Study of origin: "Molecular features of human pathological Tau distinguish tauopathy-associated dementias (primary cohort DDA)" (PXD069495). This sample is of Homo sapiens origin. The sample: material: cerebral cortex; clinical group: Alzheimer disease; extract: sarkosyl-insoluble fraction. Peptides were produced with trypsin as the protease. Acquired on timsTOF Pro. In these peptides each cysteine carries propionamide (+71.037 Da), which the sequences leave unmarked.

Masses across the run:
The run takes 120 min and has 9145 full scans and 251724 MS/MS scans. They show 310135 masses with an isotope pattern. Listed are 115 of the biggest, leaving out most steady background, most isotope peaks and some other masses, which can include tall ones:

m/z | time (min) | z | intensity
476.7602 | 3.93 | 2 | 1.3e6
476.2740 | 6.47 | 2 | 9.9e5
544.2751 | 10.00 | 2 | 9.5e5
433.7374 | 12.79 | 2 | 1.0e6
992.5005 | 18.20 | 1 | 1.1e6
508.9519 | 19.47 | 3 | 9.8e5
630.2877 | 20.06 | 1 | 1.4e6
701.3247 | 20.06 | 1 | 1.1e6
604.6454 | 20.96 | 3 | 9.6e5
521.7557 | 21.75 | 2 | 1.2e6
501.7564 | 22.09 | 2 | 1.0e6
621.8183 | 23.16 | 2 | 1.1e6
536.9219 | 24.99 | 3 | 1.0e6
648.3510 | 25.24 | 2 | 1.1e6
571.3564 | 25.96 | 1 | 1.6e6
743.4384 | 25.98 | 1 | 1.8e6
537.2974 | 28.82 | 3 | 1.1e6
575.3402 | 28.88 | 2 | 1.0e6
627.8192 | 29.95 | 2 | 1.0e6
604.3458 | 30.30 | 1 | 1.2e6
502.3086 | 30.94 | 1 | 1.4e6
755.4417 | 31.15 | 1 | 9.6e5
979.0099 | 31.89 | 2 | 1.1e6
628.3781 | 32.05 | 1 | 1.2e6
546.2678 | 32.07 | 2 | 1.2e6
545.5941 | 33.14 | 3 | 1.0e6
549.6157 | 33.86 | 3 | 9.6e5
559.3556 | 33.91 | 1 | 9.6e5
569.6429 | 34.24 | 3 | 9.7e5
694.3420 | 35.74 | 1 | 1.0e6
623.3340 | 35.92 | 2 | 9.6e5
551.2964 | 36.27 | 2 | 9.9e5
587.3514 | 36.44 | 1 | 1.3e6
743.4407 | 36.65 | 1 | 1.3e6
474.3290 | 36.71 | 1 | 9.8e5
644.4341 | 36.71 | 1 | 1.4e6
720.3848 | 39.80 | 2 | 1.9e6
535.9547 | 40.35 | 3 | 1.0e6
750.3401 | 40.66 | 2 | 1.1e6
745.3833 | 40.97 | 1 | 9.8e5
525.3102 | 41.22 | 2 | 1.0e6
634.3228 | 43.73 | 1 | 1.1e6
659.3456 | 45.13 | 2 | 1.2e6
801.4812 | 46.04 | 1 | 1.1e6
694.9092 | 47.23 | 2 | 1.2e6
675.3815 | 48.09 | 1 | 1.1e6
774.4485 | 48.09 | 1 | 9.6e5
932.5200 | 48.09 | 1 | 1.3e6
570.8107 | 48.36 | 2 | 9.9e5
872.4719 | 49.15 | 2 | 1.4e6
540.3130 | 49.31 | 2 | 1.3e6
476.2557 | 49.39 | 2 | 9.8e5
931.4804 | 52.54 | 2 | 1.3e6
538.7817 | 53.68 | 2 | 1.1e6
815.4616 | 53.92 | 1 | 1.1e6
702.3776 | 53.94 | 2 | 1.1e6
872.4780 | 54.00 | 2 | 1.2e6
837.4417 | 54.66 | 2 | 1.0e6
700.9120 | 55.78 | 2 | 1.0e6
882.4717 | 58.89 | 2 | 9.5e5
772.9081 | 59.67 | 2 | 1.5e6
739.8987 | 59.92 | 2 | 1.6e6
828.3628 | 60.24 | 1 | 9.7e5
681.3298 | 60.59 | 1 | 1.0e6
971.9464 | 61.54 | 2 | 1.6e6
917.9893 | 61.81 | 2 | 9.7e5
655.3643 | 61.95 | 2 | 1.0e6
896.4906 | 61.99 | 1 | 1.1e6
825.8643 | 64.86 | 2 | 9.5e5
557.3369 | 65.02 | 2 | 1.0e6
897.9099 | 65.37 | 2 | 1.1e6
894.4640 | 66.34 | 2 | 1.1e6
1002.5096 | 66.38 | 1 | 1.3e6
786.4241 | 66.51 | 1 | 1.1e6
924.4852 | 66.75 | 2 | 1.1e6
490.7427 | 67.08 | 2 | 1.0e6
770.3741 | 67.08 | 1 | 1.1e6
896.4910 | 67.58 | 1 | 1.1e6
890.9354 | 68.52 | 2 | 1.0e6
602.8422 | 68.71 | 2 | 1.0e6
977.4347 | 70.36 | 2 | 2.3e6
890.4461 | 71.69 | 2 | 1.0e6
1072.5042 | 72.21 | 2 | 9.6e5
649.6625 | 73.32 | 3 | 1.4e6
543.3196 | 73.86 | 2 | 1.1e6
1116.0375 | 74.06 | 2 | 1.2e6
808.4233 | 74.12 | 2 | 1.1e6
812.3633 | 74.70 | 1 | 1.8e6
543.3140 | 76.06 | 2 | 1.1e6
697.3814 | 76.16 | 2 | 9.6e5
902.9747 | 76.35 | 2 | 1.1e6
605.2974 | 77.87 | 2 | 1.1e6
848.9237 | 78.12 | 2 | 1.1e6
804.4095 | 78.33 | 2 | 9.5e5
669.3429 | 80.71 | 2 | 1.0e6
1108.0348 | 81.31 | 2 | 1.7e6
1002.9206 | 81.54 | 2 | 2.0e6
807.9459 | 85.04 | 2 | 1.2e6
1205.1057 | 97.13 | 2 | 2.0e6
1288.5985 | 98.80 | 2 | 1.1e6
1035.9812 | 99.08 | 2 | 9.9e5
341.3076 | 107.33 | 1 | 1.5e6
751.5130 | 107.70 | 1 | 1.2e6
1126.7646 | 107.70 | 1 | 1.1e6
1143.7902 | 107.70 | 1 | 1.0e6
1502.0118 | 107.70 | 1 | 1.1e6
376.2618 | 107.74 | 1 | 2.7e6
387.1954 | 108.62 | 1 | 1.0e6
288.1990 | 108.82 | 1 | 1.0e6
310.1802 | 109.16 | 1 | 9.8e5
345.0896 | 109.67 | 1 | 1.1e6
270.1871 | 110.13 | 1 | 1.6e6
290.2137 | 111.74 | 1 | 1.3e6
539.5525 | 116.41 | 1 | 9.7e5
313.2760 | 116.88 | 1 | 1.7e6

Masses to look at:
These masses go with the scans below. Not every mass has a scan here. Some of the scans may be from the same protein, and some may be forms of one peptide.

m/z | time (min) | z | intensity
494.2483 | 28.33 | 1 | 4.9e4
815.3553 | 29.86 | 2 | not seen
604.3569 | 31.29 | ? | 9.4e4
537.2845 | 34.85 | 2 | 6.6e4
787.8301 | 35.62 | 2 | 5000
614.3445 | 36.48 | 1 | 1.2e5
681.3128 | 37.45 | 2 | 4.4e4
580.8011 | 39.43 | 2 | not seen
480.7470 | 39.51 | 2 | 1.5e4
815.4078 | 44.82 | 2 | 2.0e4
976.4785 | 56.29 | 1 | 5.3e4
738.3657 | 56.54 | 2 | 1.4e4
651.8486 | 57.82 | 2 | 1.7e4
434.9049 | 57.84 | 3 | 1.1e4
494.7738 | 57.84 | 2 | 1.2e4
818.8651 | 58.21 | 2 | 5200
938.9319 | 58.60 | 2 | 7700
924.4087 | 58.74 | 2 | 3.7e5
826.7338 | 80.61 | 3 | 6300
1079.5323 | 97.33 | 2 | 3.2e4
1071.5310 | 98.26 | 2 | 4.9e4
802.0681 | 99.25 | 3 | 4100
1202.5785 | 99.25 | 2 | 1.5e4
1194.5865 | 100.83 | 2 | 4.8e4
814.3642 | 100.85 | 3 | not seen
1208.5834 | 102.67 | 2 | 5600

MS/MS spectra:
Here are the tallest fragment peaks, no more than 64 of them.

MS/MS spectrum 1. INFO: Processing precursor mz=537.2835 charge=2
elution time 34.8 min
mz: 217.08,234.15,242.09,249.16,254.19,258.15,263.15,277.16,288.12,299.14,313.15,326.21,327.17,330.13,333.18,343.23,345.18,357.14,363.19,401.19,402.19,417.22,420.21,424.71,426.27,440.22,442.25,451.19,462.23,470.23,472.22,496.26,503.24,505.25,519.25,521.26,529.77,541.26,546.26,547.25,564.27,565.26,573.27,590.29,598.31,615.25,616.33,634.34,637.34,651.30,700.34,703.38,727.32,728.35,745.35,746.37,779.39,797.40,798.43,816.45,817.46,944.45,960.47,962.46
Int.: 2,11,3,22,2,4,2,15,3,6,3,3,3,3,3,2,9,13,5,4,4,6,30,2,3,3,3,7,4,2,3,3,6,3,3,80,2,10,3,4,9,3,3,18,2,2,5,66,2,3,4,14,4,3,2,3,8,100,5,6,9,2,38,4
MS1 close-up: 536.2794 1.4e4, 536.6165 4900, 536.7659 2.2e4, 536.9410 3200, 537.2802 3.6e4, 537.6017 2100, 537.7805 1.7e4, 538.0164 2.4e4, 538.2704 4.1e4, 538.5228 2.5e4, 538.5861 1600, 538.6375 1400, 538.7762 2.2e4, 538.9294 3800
Best hit: IYYITGESK
Match confidence: 99%
Protein: Heat shock protein HSP 90-beta (HSP90AB1, P08238) (or a close relative)
Peak identities: 217.08 (int(ES)), 234.15 (y2), 249.16 (a2), 277.16 (b2), 288.12 (int(TGE)), 345.18 (y3-H2O), 363.19 (y3), 420.21 (y4), 440.22 (b3), 503.24 (y5-H2O), 521.26 (y5), 541.26 (int(YYIT)), 616.33 (y6-H2O), 634.34 (y6), 779.39 (y7-H2O), 797.40 (y7), 960.47 (y8)

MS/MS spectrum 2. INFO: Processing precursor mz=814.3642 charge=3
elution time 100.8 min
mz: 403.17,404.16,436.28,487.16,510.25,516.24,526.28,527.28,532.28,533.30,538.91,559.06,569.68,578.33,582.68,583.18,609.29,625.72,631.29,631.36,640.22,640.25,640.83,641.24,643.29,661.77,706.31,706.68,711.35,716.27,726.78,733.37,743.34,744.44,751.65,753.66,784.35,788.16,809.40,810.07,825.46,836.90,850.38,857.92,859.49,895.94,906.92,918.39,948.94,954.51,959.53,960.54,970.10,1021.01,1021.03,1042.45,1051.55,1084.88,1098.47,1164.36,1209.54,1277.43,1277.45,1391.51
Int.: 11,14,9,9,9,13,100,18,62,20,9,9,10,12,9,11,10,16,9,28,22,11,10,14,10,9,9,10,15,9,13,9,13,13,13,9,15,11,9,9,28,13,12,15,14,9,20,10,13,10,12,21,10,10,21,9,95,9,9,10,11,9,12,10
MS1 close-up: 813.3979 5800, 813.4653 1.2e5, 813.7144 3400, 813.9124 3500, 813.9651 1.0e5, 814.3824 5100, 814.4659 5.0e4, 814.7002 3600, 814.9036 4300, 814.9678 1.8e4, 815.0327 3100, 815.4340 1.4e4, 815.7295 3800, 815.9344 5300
Best hit: VFIMDSCDELIPEYLNFIR with an iron(III) ion in place of three protons (+52.911 Da); the site is not settled
Match confidence: 40%
Protein: Heat shock protein HSP 90-beta (HSP90AB1, P08238), if the peptide is right
Peak identities: 526.28 (y8²⁺), 532.28 (y4-NH3), 825.46 (y6), 918.39 (y14²⁺), 954.51 (y7), 1051.55 (y8), 1164.36 (b9), 1277.45 (b10)

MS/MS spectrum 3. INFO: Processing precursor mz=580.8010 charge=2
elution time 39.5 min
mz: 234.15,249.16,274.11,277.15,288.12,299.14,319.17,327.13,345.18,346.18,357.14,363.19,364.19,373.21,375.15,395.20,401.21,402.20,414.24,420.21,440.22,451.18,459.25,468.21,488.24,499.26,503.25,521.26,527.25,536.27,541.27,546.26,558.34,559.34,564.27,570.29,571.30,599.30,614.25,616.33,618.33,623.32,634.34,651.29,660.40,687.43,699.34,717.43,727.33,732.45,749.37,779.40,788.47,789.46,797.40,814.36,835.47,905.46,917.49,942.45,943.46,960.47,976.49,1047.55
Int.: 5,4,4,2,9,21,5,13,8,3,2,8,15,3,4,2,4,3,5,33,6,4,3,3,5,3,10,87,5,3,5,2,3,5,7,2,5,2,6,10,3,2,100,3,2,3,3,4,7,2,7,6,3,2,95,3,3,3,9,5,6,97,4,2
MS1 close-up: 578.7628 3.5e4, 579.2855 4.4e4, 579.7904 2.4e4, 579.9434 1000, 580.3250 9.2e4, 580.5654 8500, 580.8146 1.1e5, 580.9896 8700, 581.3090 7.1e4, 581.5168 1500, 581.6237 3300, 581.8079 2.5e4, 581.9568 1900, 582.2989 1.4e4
Against scan 1, this peptide measures about 87.04 Da heavier. The peaks in common include scan 1's y2, y3, y4, y5, y6, y7 and y8. Shifted by that mass: that scan's b2 to 364.19 (b3 here), b3 to 527.25 (b4 here).
Best hit: SIYYITGESK
Match confidence: 99%
Protein: Heat shock protein HSP 90-beta (HSP90AB1, P08238) (or a close relative)
Peak identities: 234.15 (y2), 249.16 (int(IY-CO)), 274.11 (int(GES)), 277.15 (int(IY)), 288.12 (int(TGE)), 299.14 (int(YY-CO)), 327.13 (int(YY)), 345.18 (y3-H2O), 346.18 (b3-H2O), 363.19 (y3), 364.19 (b3), 375.15 (int(TGES)), 401.21 (int(ITGE)), 402.20 (y4-H2O), 420.21 (y4), 440.22 (int(IYY)), 499.26 (a4), 503.25 (y5-H2O), 521.26 (y5), 527.25 (b4), 541.27 (int(YYIT)), 616.33 (y6-H2O), 634.34 (y6), 779.40 (y7-H2O), 797.40 (y7), 942.45 (y8-H2O), 943.46 (y8-H2O iso1), 960.47 (y8)

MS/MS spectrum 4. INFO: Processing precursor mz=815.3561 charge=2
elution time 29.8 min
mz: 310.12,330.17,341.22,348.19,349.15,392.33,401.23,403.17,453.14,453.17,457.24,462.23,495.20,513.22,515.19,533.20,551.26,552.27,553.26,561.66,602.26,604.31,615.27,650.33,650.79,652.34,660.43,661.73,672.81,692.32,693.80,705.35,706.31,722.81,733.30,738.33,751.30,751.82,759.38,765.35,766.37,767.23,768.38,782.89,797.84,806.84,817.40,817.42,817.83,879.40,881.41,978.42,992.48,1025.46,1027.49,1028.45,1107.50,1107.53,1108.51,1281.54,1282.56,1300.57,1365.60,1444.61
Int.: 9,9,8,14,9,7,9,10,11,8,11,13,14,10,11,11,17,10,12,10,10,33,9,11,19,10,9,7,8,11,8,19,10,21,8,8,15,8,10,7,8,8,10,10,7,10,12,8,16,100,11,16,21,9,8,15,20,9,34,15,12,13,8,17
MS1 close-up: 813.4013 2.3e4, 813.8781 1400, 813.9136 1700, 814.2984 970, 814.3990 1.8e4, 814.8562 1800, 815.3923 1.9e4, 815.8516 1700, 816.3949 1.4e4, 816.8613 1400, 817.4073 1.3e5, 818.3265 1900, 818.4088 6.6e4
Best hit: GQYCDICTAANSNK
Match confidence: 99%
Protein: Laminin subunit alpha-5 (LAMA5, O15230)
Peak identities: 330.17 (y3-H2O), 349.15 (b3), 453.14 (int(YCD)), 462.23 (y4), 604.31 (y6), 705.35 (y7), 722.81 (y12²⁺), 733.30 (b6-H2O), 751.30 (b6), 806.84 (precursor-NH3²⁺), 879.40 (y8), 992.48 (y9), 1107.50 (y10), 1281.54 (y11), 1444.61 (y12)

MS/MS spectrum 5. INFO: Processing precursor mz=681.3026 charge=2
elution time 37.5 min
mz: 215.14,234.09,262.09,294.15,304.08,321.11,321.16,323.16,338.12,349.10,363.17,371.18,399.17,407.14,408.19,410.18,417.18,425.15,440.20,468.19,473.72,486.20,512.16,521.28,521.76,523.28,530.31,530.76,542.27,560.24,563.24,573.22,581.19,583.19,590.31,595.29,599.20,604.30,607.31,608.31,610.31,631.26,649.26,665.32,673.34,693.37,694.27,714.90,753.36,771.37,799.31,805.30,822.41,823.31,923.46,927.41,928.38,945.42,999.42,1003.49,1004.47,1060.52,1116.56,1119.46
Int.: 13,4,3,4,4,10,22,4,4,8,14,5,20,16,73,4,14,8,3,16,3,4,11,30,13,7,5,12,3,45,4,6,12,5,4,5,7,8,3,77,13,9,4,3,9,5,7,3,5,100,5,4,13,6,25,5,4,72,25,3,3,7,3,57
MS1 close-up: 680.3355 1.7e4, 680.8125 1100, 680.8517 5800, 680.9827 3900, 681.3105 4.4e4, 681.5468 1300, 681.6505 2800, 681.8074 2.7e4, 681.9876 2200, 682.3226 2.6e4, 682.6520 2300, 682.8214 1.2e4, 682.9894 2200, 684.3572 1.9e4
Best hit: EICCYSISCK
Match confidence: 99%
Protein: ADP-ribosylation factor-like protein 8B (ARL8B, Q9NVJ2) (or a close relative)
Peak identities: 215.14 (a2), 234.09 (int(SC-CO)), 262.09 (int(SC)), 321.11 (int(CC-CO)), 321.16 (y2), 338.12 (int(CY)), 349.10 (int(CC)), 399.17 (b3-H2O), 408.19 (y3), 417.18 (b3), 512.16 (int(CCY)), 521.28 (y4), 560.24 (y8²⁺), 573.22 (b4-H2O), 599.20 (int(CCYS)), 608.31 (y5), 753.36 (y6-H2O), 771.37 (y6), 823.31 (b6-H2O), 927.41 (y7-H2O), 928.38 (y7-NH3), 945.42 (y7), 1119.46 (y8)

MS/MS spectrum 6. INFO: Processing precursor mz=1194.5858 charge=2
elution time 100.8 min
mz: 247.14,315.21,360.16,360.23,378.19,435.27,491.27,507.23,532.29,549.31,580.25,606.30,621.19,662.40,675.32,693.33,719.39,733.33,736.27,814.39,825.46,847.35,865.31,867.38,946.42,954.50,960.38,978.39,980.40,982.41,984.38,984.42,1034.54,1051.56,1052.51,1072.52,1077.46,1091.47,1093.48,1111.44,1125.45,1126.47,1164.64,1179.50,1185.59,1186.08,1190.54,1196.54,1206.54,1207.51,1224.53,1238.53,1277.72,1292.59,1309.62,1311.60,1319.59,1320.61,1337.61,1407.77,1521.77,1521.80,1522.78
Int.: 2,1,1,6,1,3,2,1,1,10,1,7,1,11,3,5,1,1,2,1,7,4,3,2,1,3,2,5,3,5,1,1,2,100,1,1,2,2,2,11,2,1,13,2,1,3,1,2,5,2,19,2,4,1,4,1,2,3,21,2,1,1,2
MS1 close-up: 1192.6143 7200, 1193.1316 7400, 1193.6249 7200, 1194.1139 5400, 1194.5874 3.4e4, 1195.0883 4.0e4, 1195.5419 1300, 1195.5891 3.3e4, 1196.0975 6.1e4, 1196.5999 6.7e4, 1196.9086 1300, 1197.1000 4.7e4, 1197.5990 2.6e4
Best hit: VFIMDSCDELIPEYLNFIR
Match confidence: 99%
Protein: Heat shock protein HSP 90-beta (HSP90AB1, P08238)
Peak identities: 247.14 (b2), 360.16 (int(IMD)), 360.23 (b3), 435.27 (y3), 491.27 (b4), 507.23 (int(FIMD)), 532.29 (y4-NH3), 549.31 (y4), 606.30 (b5), 662.40 (y5), 675.32 (b6-H2O), 693.33 (b6), 825.46 (y6), 867.38 (b7), 954.50 (y7), 982.41 (b8), 1034.54 (y8-NH3), 1051.56 (y8), 1111.44 (b9), 1164.64 (y9), 1185.59 (precursor-H2O²⁺), 1186.08 (precursor-NH3²⁺), 1196.54 (a10), 1224.53 (b10), 1277.72 (y10), 1309.62 (a11), 1319.59 (b11-H2O), 1320.61 (b11-H2O iso1), 1337.61 (b11), 1521.80 (y12)

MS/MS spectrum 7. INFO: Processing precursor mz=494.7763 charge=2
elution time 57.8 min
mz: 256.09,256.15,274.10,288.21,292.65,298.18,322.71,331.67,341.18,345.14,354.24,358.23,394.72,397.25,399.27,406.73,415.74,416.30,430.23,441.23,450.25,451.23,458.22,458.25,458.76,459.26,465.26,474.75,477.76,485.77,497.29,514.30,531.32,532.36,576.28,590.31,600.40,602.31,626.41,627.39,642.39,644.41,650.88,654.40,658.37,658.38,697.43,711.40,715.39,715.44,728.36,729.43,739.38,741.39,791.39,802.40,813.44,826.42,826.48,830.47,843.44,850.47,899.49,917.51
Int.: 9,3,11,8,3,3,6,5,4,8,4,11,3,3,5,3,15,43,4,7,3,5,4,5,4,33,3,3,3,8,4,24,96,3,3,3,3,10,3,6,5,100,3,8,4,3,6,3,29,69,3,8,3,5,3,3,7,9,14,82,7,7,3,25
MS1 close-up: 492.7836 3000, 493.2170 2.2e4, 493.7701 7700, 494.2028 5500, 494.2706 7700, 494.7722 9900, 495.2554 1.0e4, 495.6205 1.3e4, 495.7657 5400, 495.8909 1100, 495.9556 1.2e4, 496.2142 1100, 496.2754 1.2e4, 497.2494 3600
Best hit: ASDALDKIR
Match confidence: 99%
Protein: Heat shock protein HSP 90-beta (HSP90AB1, P08238) (or a close relative)
Peak identities: 256.09 (b3-H2O), 274.10 (b3), 288.21 (y2), 322.71 (y5²⁺), 345.14 (b4), 358.23 (y6²⁺), 399.27 (y3-NH3), 415.74 (y7²⁺), 416.30 (y3), 450.25 (y8-H2O²⁺), 458.22 (b5), 459.26 (y8²⁺), 485.77 (precursor-H2O²⁺), 514.30 (y4-NH3), 531.32 (y4), 627.39 (y5-NH3), 644.41 (y5), 697.43 (y6-H2O), 715.44 (y6), 813.44 (y7-NH3), 830.47 (y7), 899.49 (y8-H2O), 917.51 (y8)

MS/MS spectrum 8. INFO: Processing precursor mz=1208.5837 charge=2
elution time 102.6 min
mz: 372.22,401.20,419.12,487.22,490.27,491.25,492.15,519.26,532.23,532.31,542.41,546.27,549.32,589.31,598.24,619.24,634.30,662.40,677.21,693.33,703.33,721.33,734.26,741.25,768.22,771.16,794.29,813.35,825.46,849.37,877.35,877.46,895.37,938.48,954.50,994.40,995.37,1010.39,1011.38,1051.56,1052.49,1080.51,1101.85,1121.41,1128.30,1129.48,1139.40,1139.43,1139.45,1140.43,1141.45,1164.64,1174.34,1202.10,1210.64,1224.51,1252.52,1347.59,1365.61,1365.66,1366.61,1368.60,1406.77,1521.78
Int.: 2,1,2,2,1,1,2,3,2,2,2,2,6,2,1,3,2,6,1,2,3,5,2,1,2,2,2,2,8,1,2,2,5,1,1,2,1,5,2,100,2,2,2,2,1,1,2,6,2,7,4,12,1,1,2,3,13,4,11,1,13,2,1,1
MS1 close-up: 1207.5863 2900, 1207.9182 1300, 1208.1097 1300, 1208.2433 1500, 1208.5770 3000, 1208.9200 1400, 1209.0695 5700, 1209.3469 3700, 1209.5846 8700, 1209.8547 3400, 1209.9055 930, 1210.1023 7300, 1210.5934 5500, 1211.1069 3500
Relative to scan 6, the neutral mass is about 28.00 Da heavier. Recurring here: scan 6's y4, y5, y6, y7, y8, y9 and y12. Shifted by that mass: that scan's b4 to 519.26, b5 to 634.30, b6 to 721.33, b7 to 895.37, b8 to 1010.39.
Best hit: [+27.9949]-VFIMDSCDELIPEYLNFIR
Match confidence: 85%
Protein: Heat shock protein HSP 90-beta (HSP90AB1, P08238)
Peak identities: 419.12 (int(CDE)), 519.26 (b4), 549.32 (y4), 634.30 (b5), 662.40 (y5), 693.33 (a6), 703.33 (b6-H2O), 721.33 (b6), 825.46 (y6), 877.35 (b7-H2O), 895.37 (b7), 954.50 (y7), 1010.39 (b8), 1051.56 (y8), 1121.41 (b9-H2O), 1139.43 (b9), 1140.43 (b9 iso1), 1164.64 (y9), 1252.52 (b10), 1347.59 (b11-H2O), 1365.61 (b11), 1366.61 (b11 iso1), 1406.77 (y11), 1521.78 (y12)

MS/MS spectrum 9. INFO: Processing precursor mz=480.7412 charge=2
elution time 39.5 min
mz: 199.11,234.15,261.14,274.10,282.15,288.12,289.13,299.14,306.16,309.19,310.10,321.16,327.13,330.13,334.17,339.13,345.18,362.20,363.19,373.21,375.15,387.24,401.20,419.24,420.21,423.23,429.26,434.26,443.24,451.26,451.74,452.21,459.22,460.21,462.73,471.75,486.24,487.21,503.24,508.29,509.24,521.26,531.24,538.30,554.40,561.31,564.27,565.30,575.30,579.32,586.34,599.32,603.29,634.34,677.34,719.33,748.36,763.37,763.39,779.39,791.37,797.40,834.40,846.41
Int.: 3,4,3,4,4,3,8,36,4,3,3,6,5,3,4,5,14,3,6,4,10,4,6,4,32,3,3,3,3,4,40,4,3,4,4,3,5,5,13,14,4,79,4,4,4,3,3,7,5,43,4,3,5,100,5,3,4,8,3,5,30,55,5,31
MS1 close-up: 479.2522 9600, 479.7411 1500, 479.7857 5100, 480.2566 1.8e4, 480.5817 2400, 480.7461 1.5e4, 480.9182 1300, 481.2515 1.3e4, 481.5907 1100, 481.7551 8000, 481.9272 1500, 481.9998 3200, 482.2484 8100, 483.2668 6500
Compared with scan 1, this peptide measures about 113.08 Da lighter. Shared peaks include that scan's y2, y3, y4, y5, y6 and y7. Moved by the same mass: that scan's b3 to 327.13 (b2 here).
Best hit: YYITGESK
Match confidence: 99%
Protein: Heat shock protein HSP 90-beta (HSP90AB1, P08238) (or a close relative)
Peak identities: 234.15 (y2), 261.14 (y5²⁺), 288.12 (int(TGE)), 299.14 (a2), 327.13 (b2), 345.18 (y3-H2O), 363.19 (y3), 375.15 (int(TGES)), 401.20 (int(ITGE)), 420.21 (y4), 503.24 (y5-H2O), 521.26 (y5), 634.34 (y6), 779.39 (y7-H2O), 797.40 (y7)

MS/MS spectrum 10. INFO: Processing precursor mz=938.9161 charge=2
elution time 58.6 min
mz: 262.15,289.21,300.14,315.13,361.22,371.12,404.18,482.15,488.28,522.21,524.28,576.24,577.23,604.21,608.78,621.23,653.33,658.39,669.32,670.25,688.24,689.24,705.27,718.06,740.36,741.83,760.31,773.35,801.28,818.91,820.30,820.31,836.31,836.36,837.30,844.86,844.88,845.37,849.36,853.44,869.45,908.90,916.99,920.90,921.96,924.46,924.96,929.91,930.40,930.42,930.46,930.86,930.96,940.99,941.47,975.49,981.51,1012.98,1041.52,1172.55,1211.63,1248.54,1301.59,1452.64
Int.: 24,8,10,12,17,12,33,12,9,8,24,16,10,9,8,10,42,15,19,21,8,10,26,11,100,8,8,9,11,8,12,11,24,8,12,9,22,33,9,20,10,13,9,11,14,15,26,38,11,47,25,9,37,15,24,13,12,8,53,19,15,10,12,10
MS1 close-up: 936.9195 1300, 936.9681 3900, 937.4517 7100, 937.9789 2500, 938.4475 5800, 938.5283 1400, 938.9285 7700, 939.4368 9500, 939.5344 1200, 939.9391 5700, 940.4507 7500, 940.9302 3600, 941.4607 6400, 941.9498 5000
Best hit: TSQSGDEMTSLSEYVSR
Match confidence: 99%
Protein: Heat shock protein HSP 90-beta (HSP90AB1, P08238)
Peak identities: 262.15 (y2), 361.22 (y3), 404.18 (b4), 524.28 (y4), 576.24 (b6), 653.33 (y5), 688.24 (b7-NH3), 705.27 (b7), 740.36 (y6), 836.31 (b8), 836.36 (y15-NH3²⁺), 844.88 (y15²⁺), 853.44 (y7), 929.91 (precursor-H2O²⁺), 930.40 (precursor-NH3²⁺), 930.42 (precursor-H2O²⁺ iso1), 1041.52 (y9), 1172.55 (y10), 1301.59 (y11)

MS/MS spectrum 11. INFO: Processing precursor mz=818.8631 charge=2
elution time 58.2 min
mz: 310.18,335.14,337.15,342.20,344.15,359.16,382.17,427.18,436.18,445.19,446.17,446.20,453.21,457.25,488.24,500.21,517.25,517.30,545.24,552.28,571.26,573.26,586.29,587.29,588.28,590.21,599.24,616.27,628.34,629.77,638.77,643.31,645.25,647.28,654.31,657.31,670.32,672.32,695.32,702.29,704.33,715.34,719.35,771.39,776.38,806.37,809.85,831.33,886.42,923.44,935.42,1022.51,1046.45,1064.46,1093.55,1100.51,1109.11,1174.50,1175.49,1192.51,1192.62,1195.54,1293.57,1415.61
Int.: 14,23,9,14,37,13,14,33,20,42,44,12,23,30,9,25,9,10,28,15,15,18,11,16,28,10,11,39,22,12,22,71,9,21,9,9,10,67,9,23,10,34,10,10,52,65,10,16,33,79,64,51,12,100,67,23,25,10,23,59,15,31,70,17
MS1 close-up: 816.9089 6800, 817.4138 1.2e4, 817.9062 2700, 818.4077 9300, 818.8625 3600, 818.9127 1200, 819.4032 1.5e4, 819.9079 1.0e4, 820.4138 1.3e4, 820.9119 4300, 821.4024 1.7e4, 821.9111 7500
Best hit: DDITQEEYGEFYK
Match confidence: 99%
Protein: Heat shock protein HSP 90-beta (HSP90AB1, P08238)
Peak identities: 310.18 (y2), 344.15 (b3), 359.16 (int(TQE)), 427.18 (b4-H2O), 445.19 (b4), 457.25 (y3), 573.26 (b5), 586.29 (y4), 638.77 (y10-NH3²⁺), 643.31 (y5), 647.28 (y10²⁺), 695.32 (y11-NH3²⁺), 702.29 (b6), 806.37 (y6), 809.85 (precursor-H2O²⁺), 831.33 (b7), 935.42 (y7), 1046.45 (y8-H2O), 1064.46 (y8), 1174.50 (y9-H2O), 1175.49 (y9-NH3), 1192.51 (y9), 1293.57 (y10)

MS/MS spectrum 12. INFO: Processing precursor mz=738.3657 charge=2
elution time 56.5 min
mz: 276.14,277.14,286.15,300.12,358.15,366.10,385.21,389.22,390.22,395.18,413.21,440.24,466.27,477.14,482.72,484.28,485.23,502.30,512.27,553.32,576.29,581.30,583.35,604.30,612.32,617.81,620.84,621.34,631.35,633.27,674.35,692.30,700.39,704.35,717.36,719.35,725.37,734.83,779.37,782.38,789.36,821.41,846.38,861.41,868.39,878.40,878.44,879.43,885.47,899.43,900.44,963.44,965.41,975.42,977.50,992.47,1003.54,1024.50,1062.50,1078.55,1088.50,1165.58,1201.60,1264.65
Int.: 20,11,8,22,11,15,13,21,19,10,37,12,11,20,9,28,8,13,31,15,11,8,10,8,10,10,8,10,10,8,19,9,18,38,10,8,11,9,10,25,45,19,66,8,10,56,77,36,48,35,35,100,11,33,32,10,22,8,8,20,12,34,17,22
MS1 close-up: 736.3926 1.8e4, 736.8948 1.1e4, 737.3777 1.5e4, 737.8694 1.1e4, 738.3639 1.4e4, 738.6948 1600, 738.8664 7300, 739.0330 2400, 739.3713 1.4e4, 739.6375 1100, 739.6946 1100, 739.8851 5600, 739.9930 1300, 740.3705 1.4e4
Best hit: GALDQLCGAGGLCR
Match confidence: 90%
Protein: Laminin subunit alpha-5 (LAMA5, O15230)
Peak identities: 485.23 (b5), 576.29 (y5), 581.30 (b6-NH3), 704.35 (y7), 878.40 (y8), 900.44 (b9)
Further peaks fit a co-eluting peptide: FQLLEGPPESM[+15.9949]GR, 2+, precursor 738.87. Ions: 276.14 (b2), 389.22 (b3), 631.35 (b5), 692.30 (y6), 789.36 (y7), 846.38 (y8), 975.42 (y9), 1088.50 (y10)

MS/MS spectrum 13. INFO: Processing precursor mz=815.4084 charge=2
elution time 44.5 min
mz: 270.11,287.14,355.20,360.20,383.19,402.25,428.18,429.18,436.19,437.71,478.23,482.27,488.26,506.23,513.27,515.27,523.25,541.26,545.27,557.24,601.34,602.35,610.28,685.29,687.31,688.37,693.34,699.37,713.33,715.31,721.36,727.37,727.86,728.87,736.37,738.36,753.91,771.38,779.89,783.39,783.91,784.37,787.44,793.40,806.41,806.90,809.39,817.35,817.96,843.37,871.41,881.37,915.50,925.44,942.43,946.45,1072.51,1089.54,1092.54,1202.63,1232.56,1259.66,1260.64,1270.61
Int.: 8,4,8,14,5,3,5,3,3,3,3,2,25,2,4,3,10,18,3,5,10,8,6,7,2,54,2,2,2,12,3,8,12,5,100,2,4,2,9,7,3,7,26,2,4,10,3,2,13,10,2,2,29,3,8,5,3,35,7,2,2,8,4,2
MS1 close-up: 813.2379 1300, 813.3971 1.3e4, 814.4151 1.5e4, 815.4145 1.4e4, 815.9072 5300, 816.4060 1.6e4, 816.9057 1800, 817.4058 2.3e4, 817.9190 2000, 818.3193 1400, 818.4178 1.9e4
Best hit: ASPDGLCQVSLQQGR
Match confidence: 99%
Protein: Laminin subunit alpha-5 (LAMA5, O15230)
Peak identities: 270.11 (int(PDG)), 360.20 (y3), 383.19 (int(PDGL)), 428.18 (b5), 488.26 (y4), 515.27 (int(LCQV)), 523.25 (b6-H2O), 541.26 (b6), 545.27 (y9²⁺), 557.24 (int(PDGLC)), 601.34 (y5), 685.29 (int(PDGLCQ)), 687.31 (a7), 688.37 (y6), 715.31 (b7), 727.37 (y13-H2O²⁺), 727.86 (y13-NH3²⁺), 736.37 (y13²⁺), 771.38 (y14-NH3²⁺), 779.89 (y14²⁺), 787.44 (y7), 806.41 (precursor-H2O²⁺), 806.90 (precursor-NH3²⁺), 843.37 (b8), 915.50 (y8), 942.43 (b9), 1072.51 (y9-NH3), 1089.54 (y9), 1202.63 (y10), 1259.66 (y11), 1270.61 (b12)

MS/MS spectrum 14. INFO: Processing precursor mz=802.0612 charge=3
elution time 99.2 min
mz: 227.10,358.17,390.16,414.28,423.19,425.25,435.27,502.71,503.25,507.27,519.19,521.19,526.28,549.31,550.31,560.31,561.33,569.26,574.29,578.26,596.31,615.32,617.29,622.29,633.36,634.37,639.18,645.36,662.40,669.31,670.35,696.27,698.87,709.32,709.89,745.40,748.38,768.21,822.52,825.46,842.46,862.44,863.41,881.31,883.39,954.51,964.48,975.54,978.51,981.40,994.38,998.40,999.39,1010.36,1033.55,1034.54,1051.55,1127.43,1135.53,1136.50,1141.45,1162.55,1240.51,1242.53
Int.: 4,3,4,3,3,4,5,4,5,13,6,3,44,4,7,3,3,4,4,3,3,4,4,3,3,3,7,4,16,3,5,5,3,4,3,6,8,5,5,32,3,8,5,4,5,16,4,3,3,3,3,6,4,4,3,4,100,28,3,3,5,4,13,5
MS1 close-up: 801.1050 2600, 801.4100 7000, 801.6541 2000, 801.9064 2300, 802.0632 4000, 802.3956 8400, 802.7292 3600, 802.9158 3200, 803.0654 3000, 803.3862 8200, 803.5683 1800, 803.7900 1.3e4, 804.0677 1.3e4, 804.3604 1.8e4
Relative to scan 6, the neutral mass is about 16.00 Da heavier. The peaks in common include that scan's y3, y4, y5, y6, y7 and y8. Shifted by that mass: scan 6's b4 to 507.27, b5 to 622.29, b6 to 709.32, b8 to 998.40, b9 to 1127.43.
Best hit: VFIM[+15.9949]DSCDELIPEYLNFIR
Match confidence: 99%
Protein: Heat shock protein HSP 90-beta (HSP90AB1, P08238)
Peak identities: 227.10 (int(PE)), 390.16 (int(PEY)), 435.27 (y3), 503.25 (int(IPEY)), 507.27 (b4), 526.28 (y8²⁺), 549.31 (y4), 617.29 (int(PEYLN)), 622.29 (b5), 645.36 (y5-NH3), 662.40 (y5), 709.32 (b6), 825.46 (y6), 954.51 (y7), 998.40 (b8), 1033.55 (y8-H2O), 1034.54 (y8-NH3), 1051.55 (y8), 1127.43 (b9), 1240.51 (b10)

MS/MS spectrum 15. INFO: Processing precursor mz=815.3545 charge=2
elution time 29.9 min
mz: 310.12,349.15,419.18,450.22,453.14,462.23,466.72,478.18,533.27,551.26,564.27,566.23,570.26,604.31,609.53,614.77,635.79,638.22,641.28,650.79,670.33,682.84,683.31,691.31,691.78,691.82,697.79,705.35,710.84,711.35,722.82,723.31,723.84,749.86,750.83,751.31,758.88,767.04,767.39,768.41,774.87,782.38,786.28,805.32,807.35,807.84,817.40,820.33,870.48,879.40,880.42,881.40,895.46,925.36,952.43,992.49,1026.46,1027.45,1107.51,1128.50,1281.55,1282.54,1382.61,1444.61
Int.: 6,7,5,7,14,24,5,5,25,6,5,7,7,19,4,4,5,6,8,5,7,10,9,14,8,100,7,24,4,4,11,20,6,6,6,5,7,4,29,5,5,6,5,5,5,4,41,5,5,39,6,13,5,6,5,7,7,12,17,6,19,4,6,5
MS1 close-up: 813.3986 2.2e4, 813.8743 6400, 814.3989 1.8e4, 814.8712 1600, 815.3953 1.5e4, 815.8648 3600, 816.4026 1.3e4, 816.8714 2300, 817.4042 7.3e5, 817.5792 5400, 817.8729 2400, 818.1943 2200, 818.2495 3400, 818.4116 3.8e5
The same precursor as scan 4 and at about the same time. The peaks in common include scan 4's y6, y7, y8, y9, y10, y11, y12 and y12²⁺.
Best hit: GQYCDICTAANSNK
Match confidence: 99%
Protein: Laminin subunit alpha-5 (LAMA5, O15230)
Peak identities: 349.15 (b3), 453.14 (int(YCD)), 462.23 (y4), 533.27 (y5), 566.23 (int(YCDI)), 604.31 (y6), 638.22 (b5), 641.28 (y11²⁺), 705.35 (y7), 722.82 (y12²⁺), 723.31 (a6), 751.31 (b6), 879.40 (y8), 925.36 (b7), 992.49 (y9), 1107.51 (y10), 1281.55 (y11), 1282.54 (b11), 1444.61 (y12)

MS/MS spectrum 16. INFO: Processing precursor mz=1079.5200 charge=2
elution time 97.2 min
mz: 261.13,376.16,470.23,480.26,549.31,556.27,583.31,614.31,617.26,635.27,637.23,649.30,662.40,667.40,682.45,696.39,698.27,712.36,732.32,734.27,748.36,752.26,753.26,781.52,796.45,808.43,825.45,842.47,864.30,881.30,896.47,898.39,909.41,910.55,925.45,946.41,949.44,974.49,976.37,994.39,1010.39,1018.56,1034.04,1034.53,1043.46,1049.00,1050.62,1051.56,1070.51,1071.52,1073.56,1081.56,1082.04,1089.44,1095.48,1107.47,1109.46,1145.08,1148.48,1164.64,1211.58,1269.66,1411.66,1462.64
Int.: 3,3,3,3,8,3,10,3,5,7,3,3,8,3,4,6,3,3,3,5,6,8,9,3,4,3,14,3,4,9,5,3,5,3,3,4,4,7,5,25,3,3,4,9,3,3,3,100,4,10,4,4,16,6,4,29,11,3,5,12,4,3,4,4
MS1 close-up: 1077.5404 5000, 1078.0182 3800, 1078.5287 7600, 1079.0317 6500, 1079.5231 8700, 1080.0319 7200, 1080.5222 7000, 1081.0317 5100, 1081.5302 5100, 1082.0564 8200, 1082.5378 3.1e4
Compared with scan 14, this peptide measures about 246.14 Da lighter. The peaks in common include that scan's y4, y5 and y8. Shifted by that mass: scan 14's b4 to 261.13 (b2 here), b8 to 752.26 (b6 here), b9 to 881.30 (b7 here), b10 to 994.39 (b8 here).
Best hit: IM[+15.9949]DSCDELIPEYLNFIR
Match confidence: 99%
Protein: Heat shock protein HSP 90-beta (HSP90AB1, P08238)
Peak identities: 261.13 (b2), 549.31 (y4), 637.23 (b5), 662.40 (y5), 752.26 (b6), 808.43 (y6-NH3), 881.30 (b7), 949.44 (y15²⁺), 976.37 (b8-H2O), 994.39 (b8), 1034.53 (y8-NH3), 1051.56 (y8), 1070.51 (precursor-H2O²⁺), 1107.47 (b9), 1164.64 (y9)

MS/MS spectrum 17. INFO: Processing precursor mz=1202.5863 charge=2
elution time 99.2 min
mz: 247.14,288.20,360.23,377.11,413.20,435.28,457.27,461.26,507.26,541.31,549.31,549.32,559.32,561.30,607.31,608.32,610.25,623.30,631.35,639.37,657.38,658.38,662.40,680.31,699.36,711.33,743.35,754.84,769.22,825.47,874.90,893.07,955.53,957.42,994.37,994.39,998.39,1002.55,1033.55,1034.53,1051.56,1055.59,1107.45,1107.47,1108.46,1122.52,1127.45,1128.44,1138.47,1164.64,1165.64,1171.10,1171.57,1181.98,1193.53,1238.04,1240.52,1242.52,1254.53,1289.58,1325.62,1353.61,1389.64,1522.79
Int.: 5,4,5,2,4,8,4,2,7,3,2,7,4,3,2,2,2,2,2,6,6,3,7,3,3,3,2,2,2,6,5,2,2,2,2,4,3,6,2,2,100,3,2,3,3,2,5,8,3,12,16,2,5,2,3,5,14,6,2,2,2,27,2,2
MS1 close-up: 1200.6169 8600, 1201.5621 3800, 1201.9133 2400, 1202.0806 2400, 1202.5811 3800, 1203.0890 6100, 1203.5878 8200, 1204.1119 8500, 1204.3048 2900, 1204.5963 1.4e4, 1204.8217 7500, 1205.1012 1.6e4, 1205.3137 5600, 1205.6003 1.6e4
Same neutral mass as scan 14, in a different charge state and at about the same time. Shared peaks include scan 14's b8, b9, b10, y3, y4, y5, y6 and y8.
Best hit: VFIM[+15.9949]DSCDELIPEYLNFIR
Match confidence: 99%
Protein: Heat shock protein HSP 90-beta (HSP90AB1, P08238)
Peak identities: 247.14 (b2), 288.20 (y2), 360.23 (b3), 377.11 (int(DSC)), 435.28 (y3), 507.26 (b4), 549.32 (y4), 639.37 (y10²⁺), 662.40 (y5), 825.47 (y6), 998.39 (b8), 1033.55 (y8-H2O), 1034.53 (y8-NH3), 1051.56 (y8), 1127.45 (b9), 1164.64 (y9), 1165.64 (y9 iso1), 1240.52 (b10), 1325.62 (a11), 1353.61 (b11)

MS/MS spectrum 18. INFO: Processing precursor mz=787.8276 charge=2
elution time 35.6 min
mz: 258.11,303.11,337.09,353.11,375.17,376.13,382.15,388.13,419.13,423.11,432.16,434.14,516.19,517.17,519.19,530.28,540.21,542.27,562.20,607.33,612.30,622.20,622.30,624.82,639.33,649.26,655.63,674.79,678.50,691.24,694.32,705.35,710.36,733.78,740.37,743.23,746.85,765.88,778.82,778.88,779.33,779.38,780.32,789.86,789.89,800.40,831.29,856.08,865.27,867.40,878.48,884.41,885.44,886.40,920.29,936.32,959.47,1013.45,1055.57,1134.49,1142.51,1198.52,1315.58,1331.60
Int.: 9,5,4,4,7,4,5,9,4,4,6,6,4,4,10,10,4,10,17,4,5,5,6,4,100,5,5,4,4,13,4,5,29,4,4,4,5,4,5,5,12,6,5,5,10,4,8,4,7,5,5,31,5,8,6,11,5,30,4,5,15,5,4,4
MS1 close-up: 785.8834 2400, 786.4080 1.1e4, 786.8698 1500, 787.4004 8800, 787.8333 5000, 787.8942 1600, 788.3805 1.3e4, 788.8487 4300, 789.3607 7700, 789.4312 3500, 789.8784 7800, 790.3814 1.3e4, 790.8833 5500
Best hit: GDSCQECAPGFYR
Match confidence: 99%
Protein: Laminin subunit alpha-5 (LAMA5, O15230)
Peak identities: 303.11 (int(CQ)), 432.16 (int(CQE)), 434.14 (b4), 519.19 (int(SCQE)), 542.27 (y4), 562.20 (b5), 622.30 (y5-NH3), 639.33 (y5), 691.24 (b6), 710.36 (y6), 778.82 (precursor-H2O²⁺), 865.27 (b7), 867.40 (y7-NH3), 884.41 (y7), 936.32 (b8), 1013.45 (y8), 1315.58 (y10)

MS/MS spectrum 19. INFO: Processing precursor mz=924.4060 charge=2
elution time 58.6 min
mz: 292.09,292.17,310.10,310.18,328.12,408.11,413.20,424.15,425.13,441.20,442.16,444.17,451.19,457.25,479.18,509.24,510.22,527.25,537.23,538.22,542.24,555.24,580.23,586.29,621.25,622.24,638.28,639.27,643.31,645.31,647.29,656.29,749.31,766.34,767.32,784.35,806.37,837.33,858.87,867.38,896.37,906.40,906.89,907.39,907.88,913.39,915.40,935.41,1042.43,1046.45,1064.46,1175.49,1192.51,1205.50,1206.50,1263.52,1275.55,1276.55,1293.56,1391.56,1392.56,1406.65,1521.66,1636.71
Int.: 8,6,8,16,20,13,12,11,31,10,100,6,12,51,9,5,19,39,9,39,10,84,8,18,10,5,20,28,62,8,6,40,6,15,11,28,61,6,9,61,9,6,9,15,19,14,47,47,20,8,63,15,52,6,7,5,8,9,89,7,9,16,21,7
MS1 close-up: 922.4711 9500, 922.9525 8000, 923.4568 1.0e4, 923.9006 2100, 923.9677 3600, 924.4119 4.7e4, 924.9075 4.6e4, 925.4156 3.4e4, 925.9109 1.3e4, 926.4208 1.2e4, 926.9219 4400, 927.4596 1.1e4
Relative to scan 11, the neutral mass is about 211.09 Da heavier. Recurring here: that scan's y4, y5, y6, y7, y8, y9, y10 and y10²⁺. Moved by the same mass: scan 11's b3 to 555.24 (b5 here), b4 to 656.29 (b6 here), b5 to 784.35 (b7 here), b6 to 913.39 (b8 here), b7 to 1042.43 (b9 here).
Best hit: NPDDITQEEYGEFYK
Match confidence: 99%
Protein: Heat shock protein HSP 90-beta (HSP90AB1, P08238)
Peak identities: 292.17 (y2-H2O), 310.10 (b3-NH3), 310.18 (y2), 328.12 (int(PDD)), 424.15 (b4-H2O), 425.13 (b4-NH3), 441.20 (int(PDDI)), 442.16 (b4), 457.25 (y3), 479.18 (int(EEYG)), 527.25 (a5), 537.23 (b5-H2O), 538.22 (b5-NH3), 542.24 (int(PDDIT)), 555.24 (b5), 586.29 (y4), 638.28 (b6-H2O), 639.27 (b6-NH3), 643.31 (y5), 647.29 (y10²⁺), 656.29 (b6), 766.34 (b7-H2O), 767.32 (b7-NH3), 784.35 (b7), 806.37 (y6), 858.87 (y14-NH3²⁺), 867.38 (y14²⁺), 896.37 (b8-NH3), 913.39 (b8), 915.40 (precursor-H2O²⁺), 935.41 (y7), 1042.43 (b9), 1046.45 (y8-H2O), 1064.46 (y8), 1175.49 (y9-NH3), 1192.51 (y9), 1205.50 (b10), 1206.50 (b10 iso1), 1275.55 (y10-H2O), 1276.55 (y10-NH3), 1293.56 (y10), 1391.56 (b12), 1392.56 (b12 iso1), 1406.65 (y11), 1636.71 (y13)

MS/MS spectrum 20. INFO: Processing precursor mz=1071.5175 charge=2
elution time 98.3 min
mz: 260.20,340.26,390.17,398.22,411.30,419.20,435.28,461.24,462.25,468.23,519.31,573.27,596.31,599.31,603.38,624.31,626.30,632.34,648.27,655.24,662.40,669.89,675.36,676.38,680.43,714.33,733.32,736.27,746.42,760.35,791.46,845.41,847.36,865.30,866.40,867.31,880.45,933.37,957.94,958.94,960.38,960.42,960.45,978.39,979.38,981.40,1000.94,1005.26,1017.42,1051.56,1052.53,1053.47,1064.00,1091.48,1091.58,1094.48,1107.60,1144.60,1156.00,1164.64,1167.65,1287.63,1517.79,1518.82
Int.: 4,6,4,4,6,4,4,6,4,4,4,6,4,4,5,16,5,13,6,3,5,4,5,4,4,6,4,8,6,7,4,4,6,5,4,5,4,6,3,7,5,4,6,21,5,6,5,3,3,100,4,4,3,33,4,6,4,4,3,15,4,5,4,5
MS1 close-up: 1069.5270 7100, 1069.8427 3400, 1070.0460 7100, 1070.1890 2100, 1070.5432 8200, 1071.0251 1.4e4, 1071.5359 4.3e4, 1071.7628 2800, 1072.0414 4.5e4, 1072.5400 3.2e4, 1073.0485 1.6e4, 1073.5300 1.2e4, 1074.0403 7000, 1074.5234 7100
Compared with scan 16, the neutral mass is about 16.01 Da lighter. Recurring here: that scan's y5, y8 and y9. Shifted by that mass: scan 16's b6 to 736.27, b7 to 865.30, b8 to 978.39, b9 to 1091.48.
Best hit: IMDSCDELIPEYLNFIR
Match confidence: 85%
Protein: Heat shock protein HSP 90-beta (HSP90AB1, P08238)
Peak identities: 390.17 (int(PEY)), 435.28 (y3), 662.40 (y5), 736.27 (b6), 865.30 (b7), 960.38 (b8-H2O), 978.39 (b8), 1051.56 (y8), 1091.48 (b9), 1164.64 (y9)

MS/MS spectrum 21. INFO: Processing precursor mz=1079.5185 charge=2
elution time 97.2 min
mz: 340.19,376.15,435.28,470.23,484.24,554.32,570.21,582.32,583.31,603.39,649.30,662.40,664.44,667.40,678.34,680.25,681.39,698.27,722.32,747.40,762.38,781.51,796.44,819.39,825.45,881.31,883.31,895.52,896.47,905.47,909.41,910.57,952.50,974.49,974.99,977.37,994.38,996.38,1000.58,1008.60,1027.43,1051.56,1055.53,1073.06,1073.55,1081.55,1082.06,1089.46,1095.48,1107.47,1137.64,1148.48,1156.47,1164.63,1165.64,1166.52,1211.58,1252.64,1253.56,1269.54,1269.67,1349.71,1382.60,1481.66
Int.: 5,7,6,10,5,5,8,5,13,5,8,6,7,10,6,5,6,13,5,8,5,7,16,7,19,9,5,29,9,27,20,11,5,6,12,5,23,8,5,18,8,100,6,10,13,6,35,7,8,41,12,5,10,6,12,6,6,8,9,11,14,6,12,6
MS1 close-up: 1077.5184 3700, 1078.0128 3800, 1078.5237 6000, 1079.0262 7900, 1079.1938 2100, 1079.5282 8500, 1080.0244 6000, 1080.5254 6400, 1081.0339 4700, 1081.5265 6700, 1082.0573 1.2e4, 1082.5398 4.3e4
The same precursor as scan 16 and at about the same time. The peaks in common include that scan's b7, b8, b9, y5, y8 and y9.
Best hit: IM[+15.9949]DSCDELIPEYLNFIR
Match confidence: 85%
Protein: Heat shock protein HSP 90-beta (HSP90AB1, P08238)
Peak identities: 340.19 (int(IPE)), 376.15 (b3), 435.28 (y3), 662.40 (y5), 825.45 (y6), 881.31 (b7), 994.38 (b8), 1051.56 (y8), 1089.46 (b9-H2O), 1107.47 (b9), 1164.63 (y9)

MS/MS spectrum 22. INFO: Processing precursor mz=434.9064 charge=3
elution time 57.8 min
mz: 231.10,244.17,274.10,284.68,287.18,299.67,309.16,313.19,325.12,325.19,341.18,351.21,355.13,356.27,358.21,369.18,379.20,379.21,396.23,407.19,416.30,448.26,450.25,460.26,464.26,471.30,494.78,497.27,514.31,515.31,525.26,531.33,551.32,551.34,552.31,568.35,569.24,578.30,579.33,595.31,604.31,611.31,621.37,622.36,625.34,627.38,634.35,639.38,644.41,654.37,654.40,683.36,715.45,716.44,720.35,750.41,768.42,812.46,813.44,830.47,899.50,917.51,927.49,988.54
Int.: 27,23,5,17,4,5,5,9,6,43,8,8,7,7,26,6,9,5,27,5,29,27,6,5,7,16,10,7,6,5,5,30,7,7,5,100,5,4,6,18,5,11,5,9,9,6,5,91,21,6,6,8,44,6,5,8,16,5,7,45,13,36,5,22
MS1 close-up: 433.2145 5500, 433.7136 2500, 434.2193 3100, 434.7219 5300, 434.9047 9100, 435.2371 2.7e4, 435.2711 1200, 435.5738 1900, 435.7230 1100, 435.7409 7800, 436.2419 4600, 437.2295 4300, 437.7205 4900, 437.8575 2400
Against scan 7, the neutral mass is about 314.16 Da heavier. The two peak together, so the shorter may have broken off the longer in the ion source. The peaks in common include that scan's y3, y4, y5, y6, y7 and y8.
Best hit: ISNASDALDKIR
Match confidence: 99%
Protein: Heat shock protein HSP 90-beta (HSP90AB1, P08238) (or a close relative)
Peak identities: 416.30 (y3), 450.25 (y8-H2O²⁺), 494.78 (y9²⁺), 531.33 (y4), 595.31 (y11²⁺), 627.38 (y5-NH3), 644.41 (y5), 715.45 (y6), 812.46 (y7-H2O), 813.44 (y7-NH3), 830.47 (y7), 899.50 (y8-H2O), 917.51 (y8), 988.54 (y9)

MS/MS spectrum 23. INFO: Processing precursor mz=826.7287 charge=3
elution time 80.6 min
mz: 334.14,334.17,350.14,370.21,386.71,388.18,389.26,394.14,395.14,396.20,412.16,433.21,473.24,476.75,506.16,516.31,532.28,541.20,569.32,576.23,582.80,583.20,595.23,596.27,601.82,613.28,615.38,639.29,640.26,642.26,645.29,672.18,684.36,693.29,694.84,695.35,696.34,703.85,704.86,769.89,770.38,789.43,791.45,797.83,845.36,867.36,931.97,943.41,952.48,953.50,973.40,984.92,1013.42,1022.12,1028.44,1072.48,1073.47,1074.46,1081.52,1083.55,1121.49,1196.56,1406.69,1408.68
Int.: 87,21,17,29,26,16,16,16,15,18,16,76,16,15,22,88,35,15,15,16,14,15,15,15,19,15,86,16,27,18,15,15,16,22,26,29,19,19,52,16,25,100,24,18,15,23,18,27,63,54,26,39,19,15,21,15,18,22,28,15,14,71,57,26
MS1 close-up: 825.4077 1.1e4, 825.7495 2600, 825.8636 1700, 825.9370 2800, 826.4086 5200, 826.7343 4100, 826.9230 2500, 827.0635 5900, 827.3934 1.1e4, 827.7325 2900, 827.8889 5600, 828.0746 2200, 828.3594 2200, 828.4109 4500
Best hit: GFEVVYM[+15.9949]TEPIDEYCVQQLK
Match confidence: 99%
Protein: Heat shock protein HSP 90-beta (HSP90AB1, P08238) (or a close relative)
Peak identities: 334.14 (b3), 370.21 (int(QQL)), 386.71 (y6-NH3²⁺), 433.21 (b4), 476.75 (y7²⁺), 516.31 (y4), 532.28 (b5), 615.38 (y5), 694.84 (y11-H2O²⁺), 695.35 (b6), 703.85 (y11²⁺), 789.43 (y6), 943.41 (b8), 952.48 (y7), 1072.48 (b9), 1073.47 (b9 iso1), 1081.52 (y8), 1196.56 (y9), 1406.69 (y11)

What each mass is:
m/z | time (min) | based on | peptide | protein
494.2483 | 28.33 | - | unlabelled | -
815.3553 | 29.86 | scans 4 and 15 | GQYCDICTAANSNK | LAMA5
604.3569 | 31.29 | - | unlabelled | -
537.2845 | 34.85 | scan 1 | IYYITGESK | HSP90AB1 (or a close relative)
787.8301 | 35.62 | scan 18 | GDSCQECAPGFYR | LAMA5
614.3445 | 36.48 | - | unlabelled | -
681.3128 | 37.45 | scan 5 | EICCYSISCK | ARL8B (or a close relative)
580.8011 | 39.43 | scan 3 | SIYYITGESK | HSP90AB1 (or a close relative)
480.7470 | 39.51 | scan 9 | YYITGESK | HSP90AB1 (or a close relative)
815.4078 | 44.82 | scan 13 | ASPDGLCQVSLQQGR | LAMA5
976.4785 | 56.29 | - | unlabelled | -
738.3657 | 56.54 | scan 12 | GALDQLCGAGGLCR | LAMA5
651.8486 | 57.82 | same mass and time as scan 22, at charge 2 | ISNASDALDKIR | HSP90AB1 (or a close relative)
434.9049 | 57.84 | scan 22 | ISNASDALDKIR | HSP90AB1 (or a close relative)
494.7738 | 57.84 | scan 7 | ASDALDKIR | HSP90AB1 (or a close relative)
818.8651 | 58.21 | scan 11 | DDITQEEYGEFYK | HSP90AB1
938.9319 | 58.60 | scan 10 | TSQSGDEMTSLSEYVSR | HSP90AB1
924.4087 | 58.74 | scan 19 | NPDDITQEEYGEFYK | HSP90AB1
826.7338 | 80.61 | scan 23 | GFEVVYM[+15.9949]TEPIDEYCVQQLK | HSP90AB1 (or a close relative)
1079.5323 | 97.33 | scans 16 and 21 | IM[+15.9949]DSCDELIPEYLNFIR | HSP90AB1
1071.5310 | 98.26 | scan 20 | IMDSCDELIPEYLNFIR | HSP90AB1
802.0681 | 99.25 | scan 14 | VFIM[+15.9949]DSCDELIPEYLNFIR | HSP90AB1
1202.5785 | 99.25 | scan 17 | VFIM[+15.9949]DSCDELIPEYLNFIR | HSP90AB1
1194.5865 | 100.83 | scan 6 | VFIMDSCDELIPEYLNFIR | HSP90AB1
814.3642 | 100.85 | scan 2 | VFIMDSCDELIPEYLNFIR and an iron(III) ion in place of three protons (+52.911 Da), position not fixed by the fragments (only a guess) | HSP90AB1, if the peptide is right
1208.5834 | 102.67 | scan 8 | [+27.9949]-VFIMDSCDELIPEYLNFIR | HSP90AB1

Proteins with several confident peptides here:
- Scans 1, 3, 6, 7, 8, 9, 10, 11, 14, 16, 17, 19, 20, 21, 22 and 23: 11 peptides of Heat shock protein HSP 90-beta (HSP90AB1, P08238). These scans cover residues 44-55, 292-306, 360-378, 459-475, 482-491 and 507-526 of its 724 residues. 6 of the peptides could also come from a close relative. Scan 2 may belong here too.
- Scans 4, 12, 13, 15 and 18: 4 peptides of Laminin subunit alpha-5 (LAMA5, O15230). These scans cover residues 100-113, 638-651, 1839-1851 and 3166-3180 of its 3695 residues.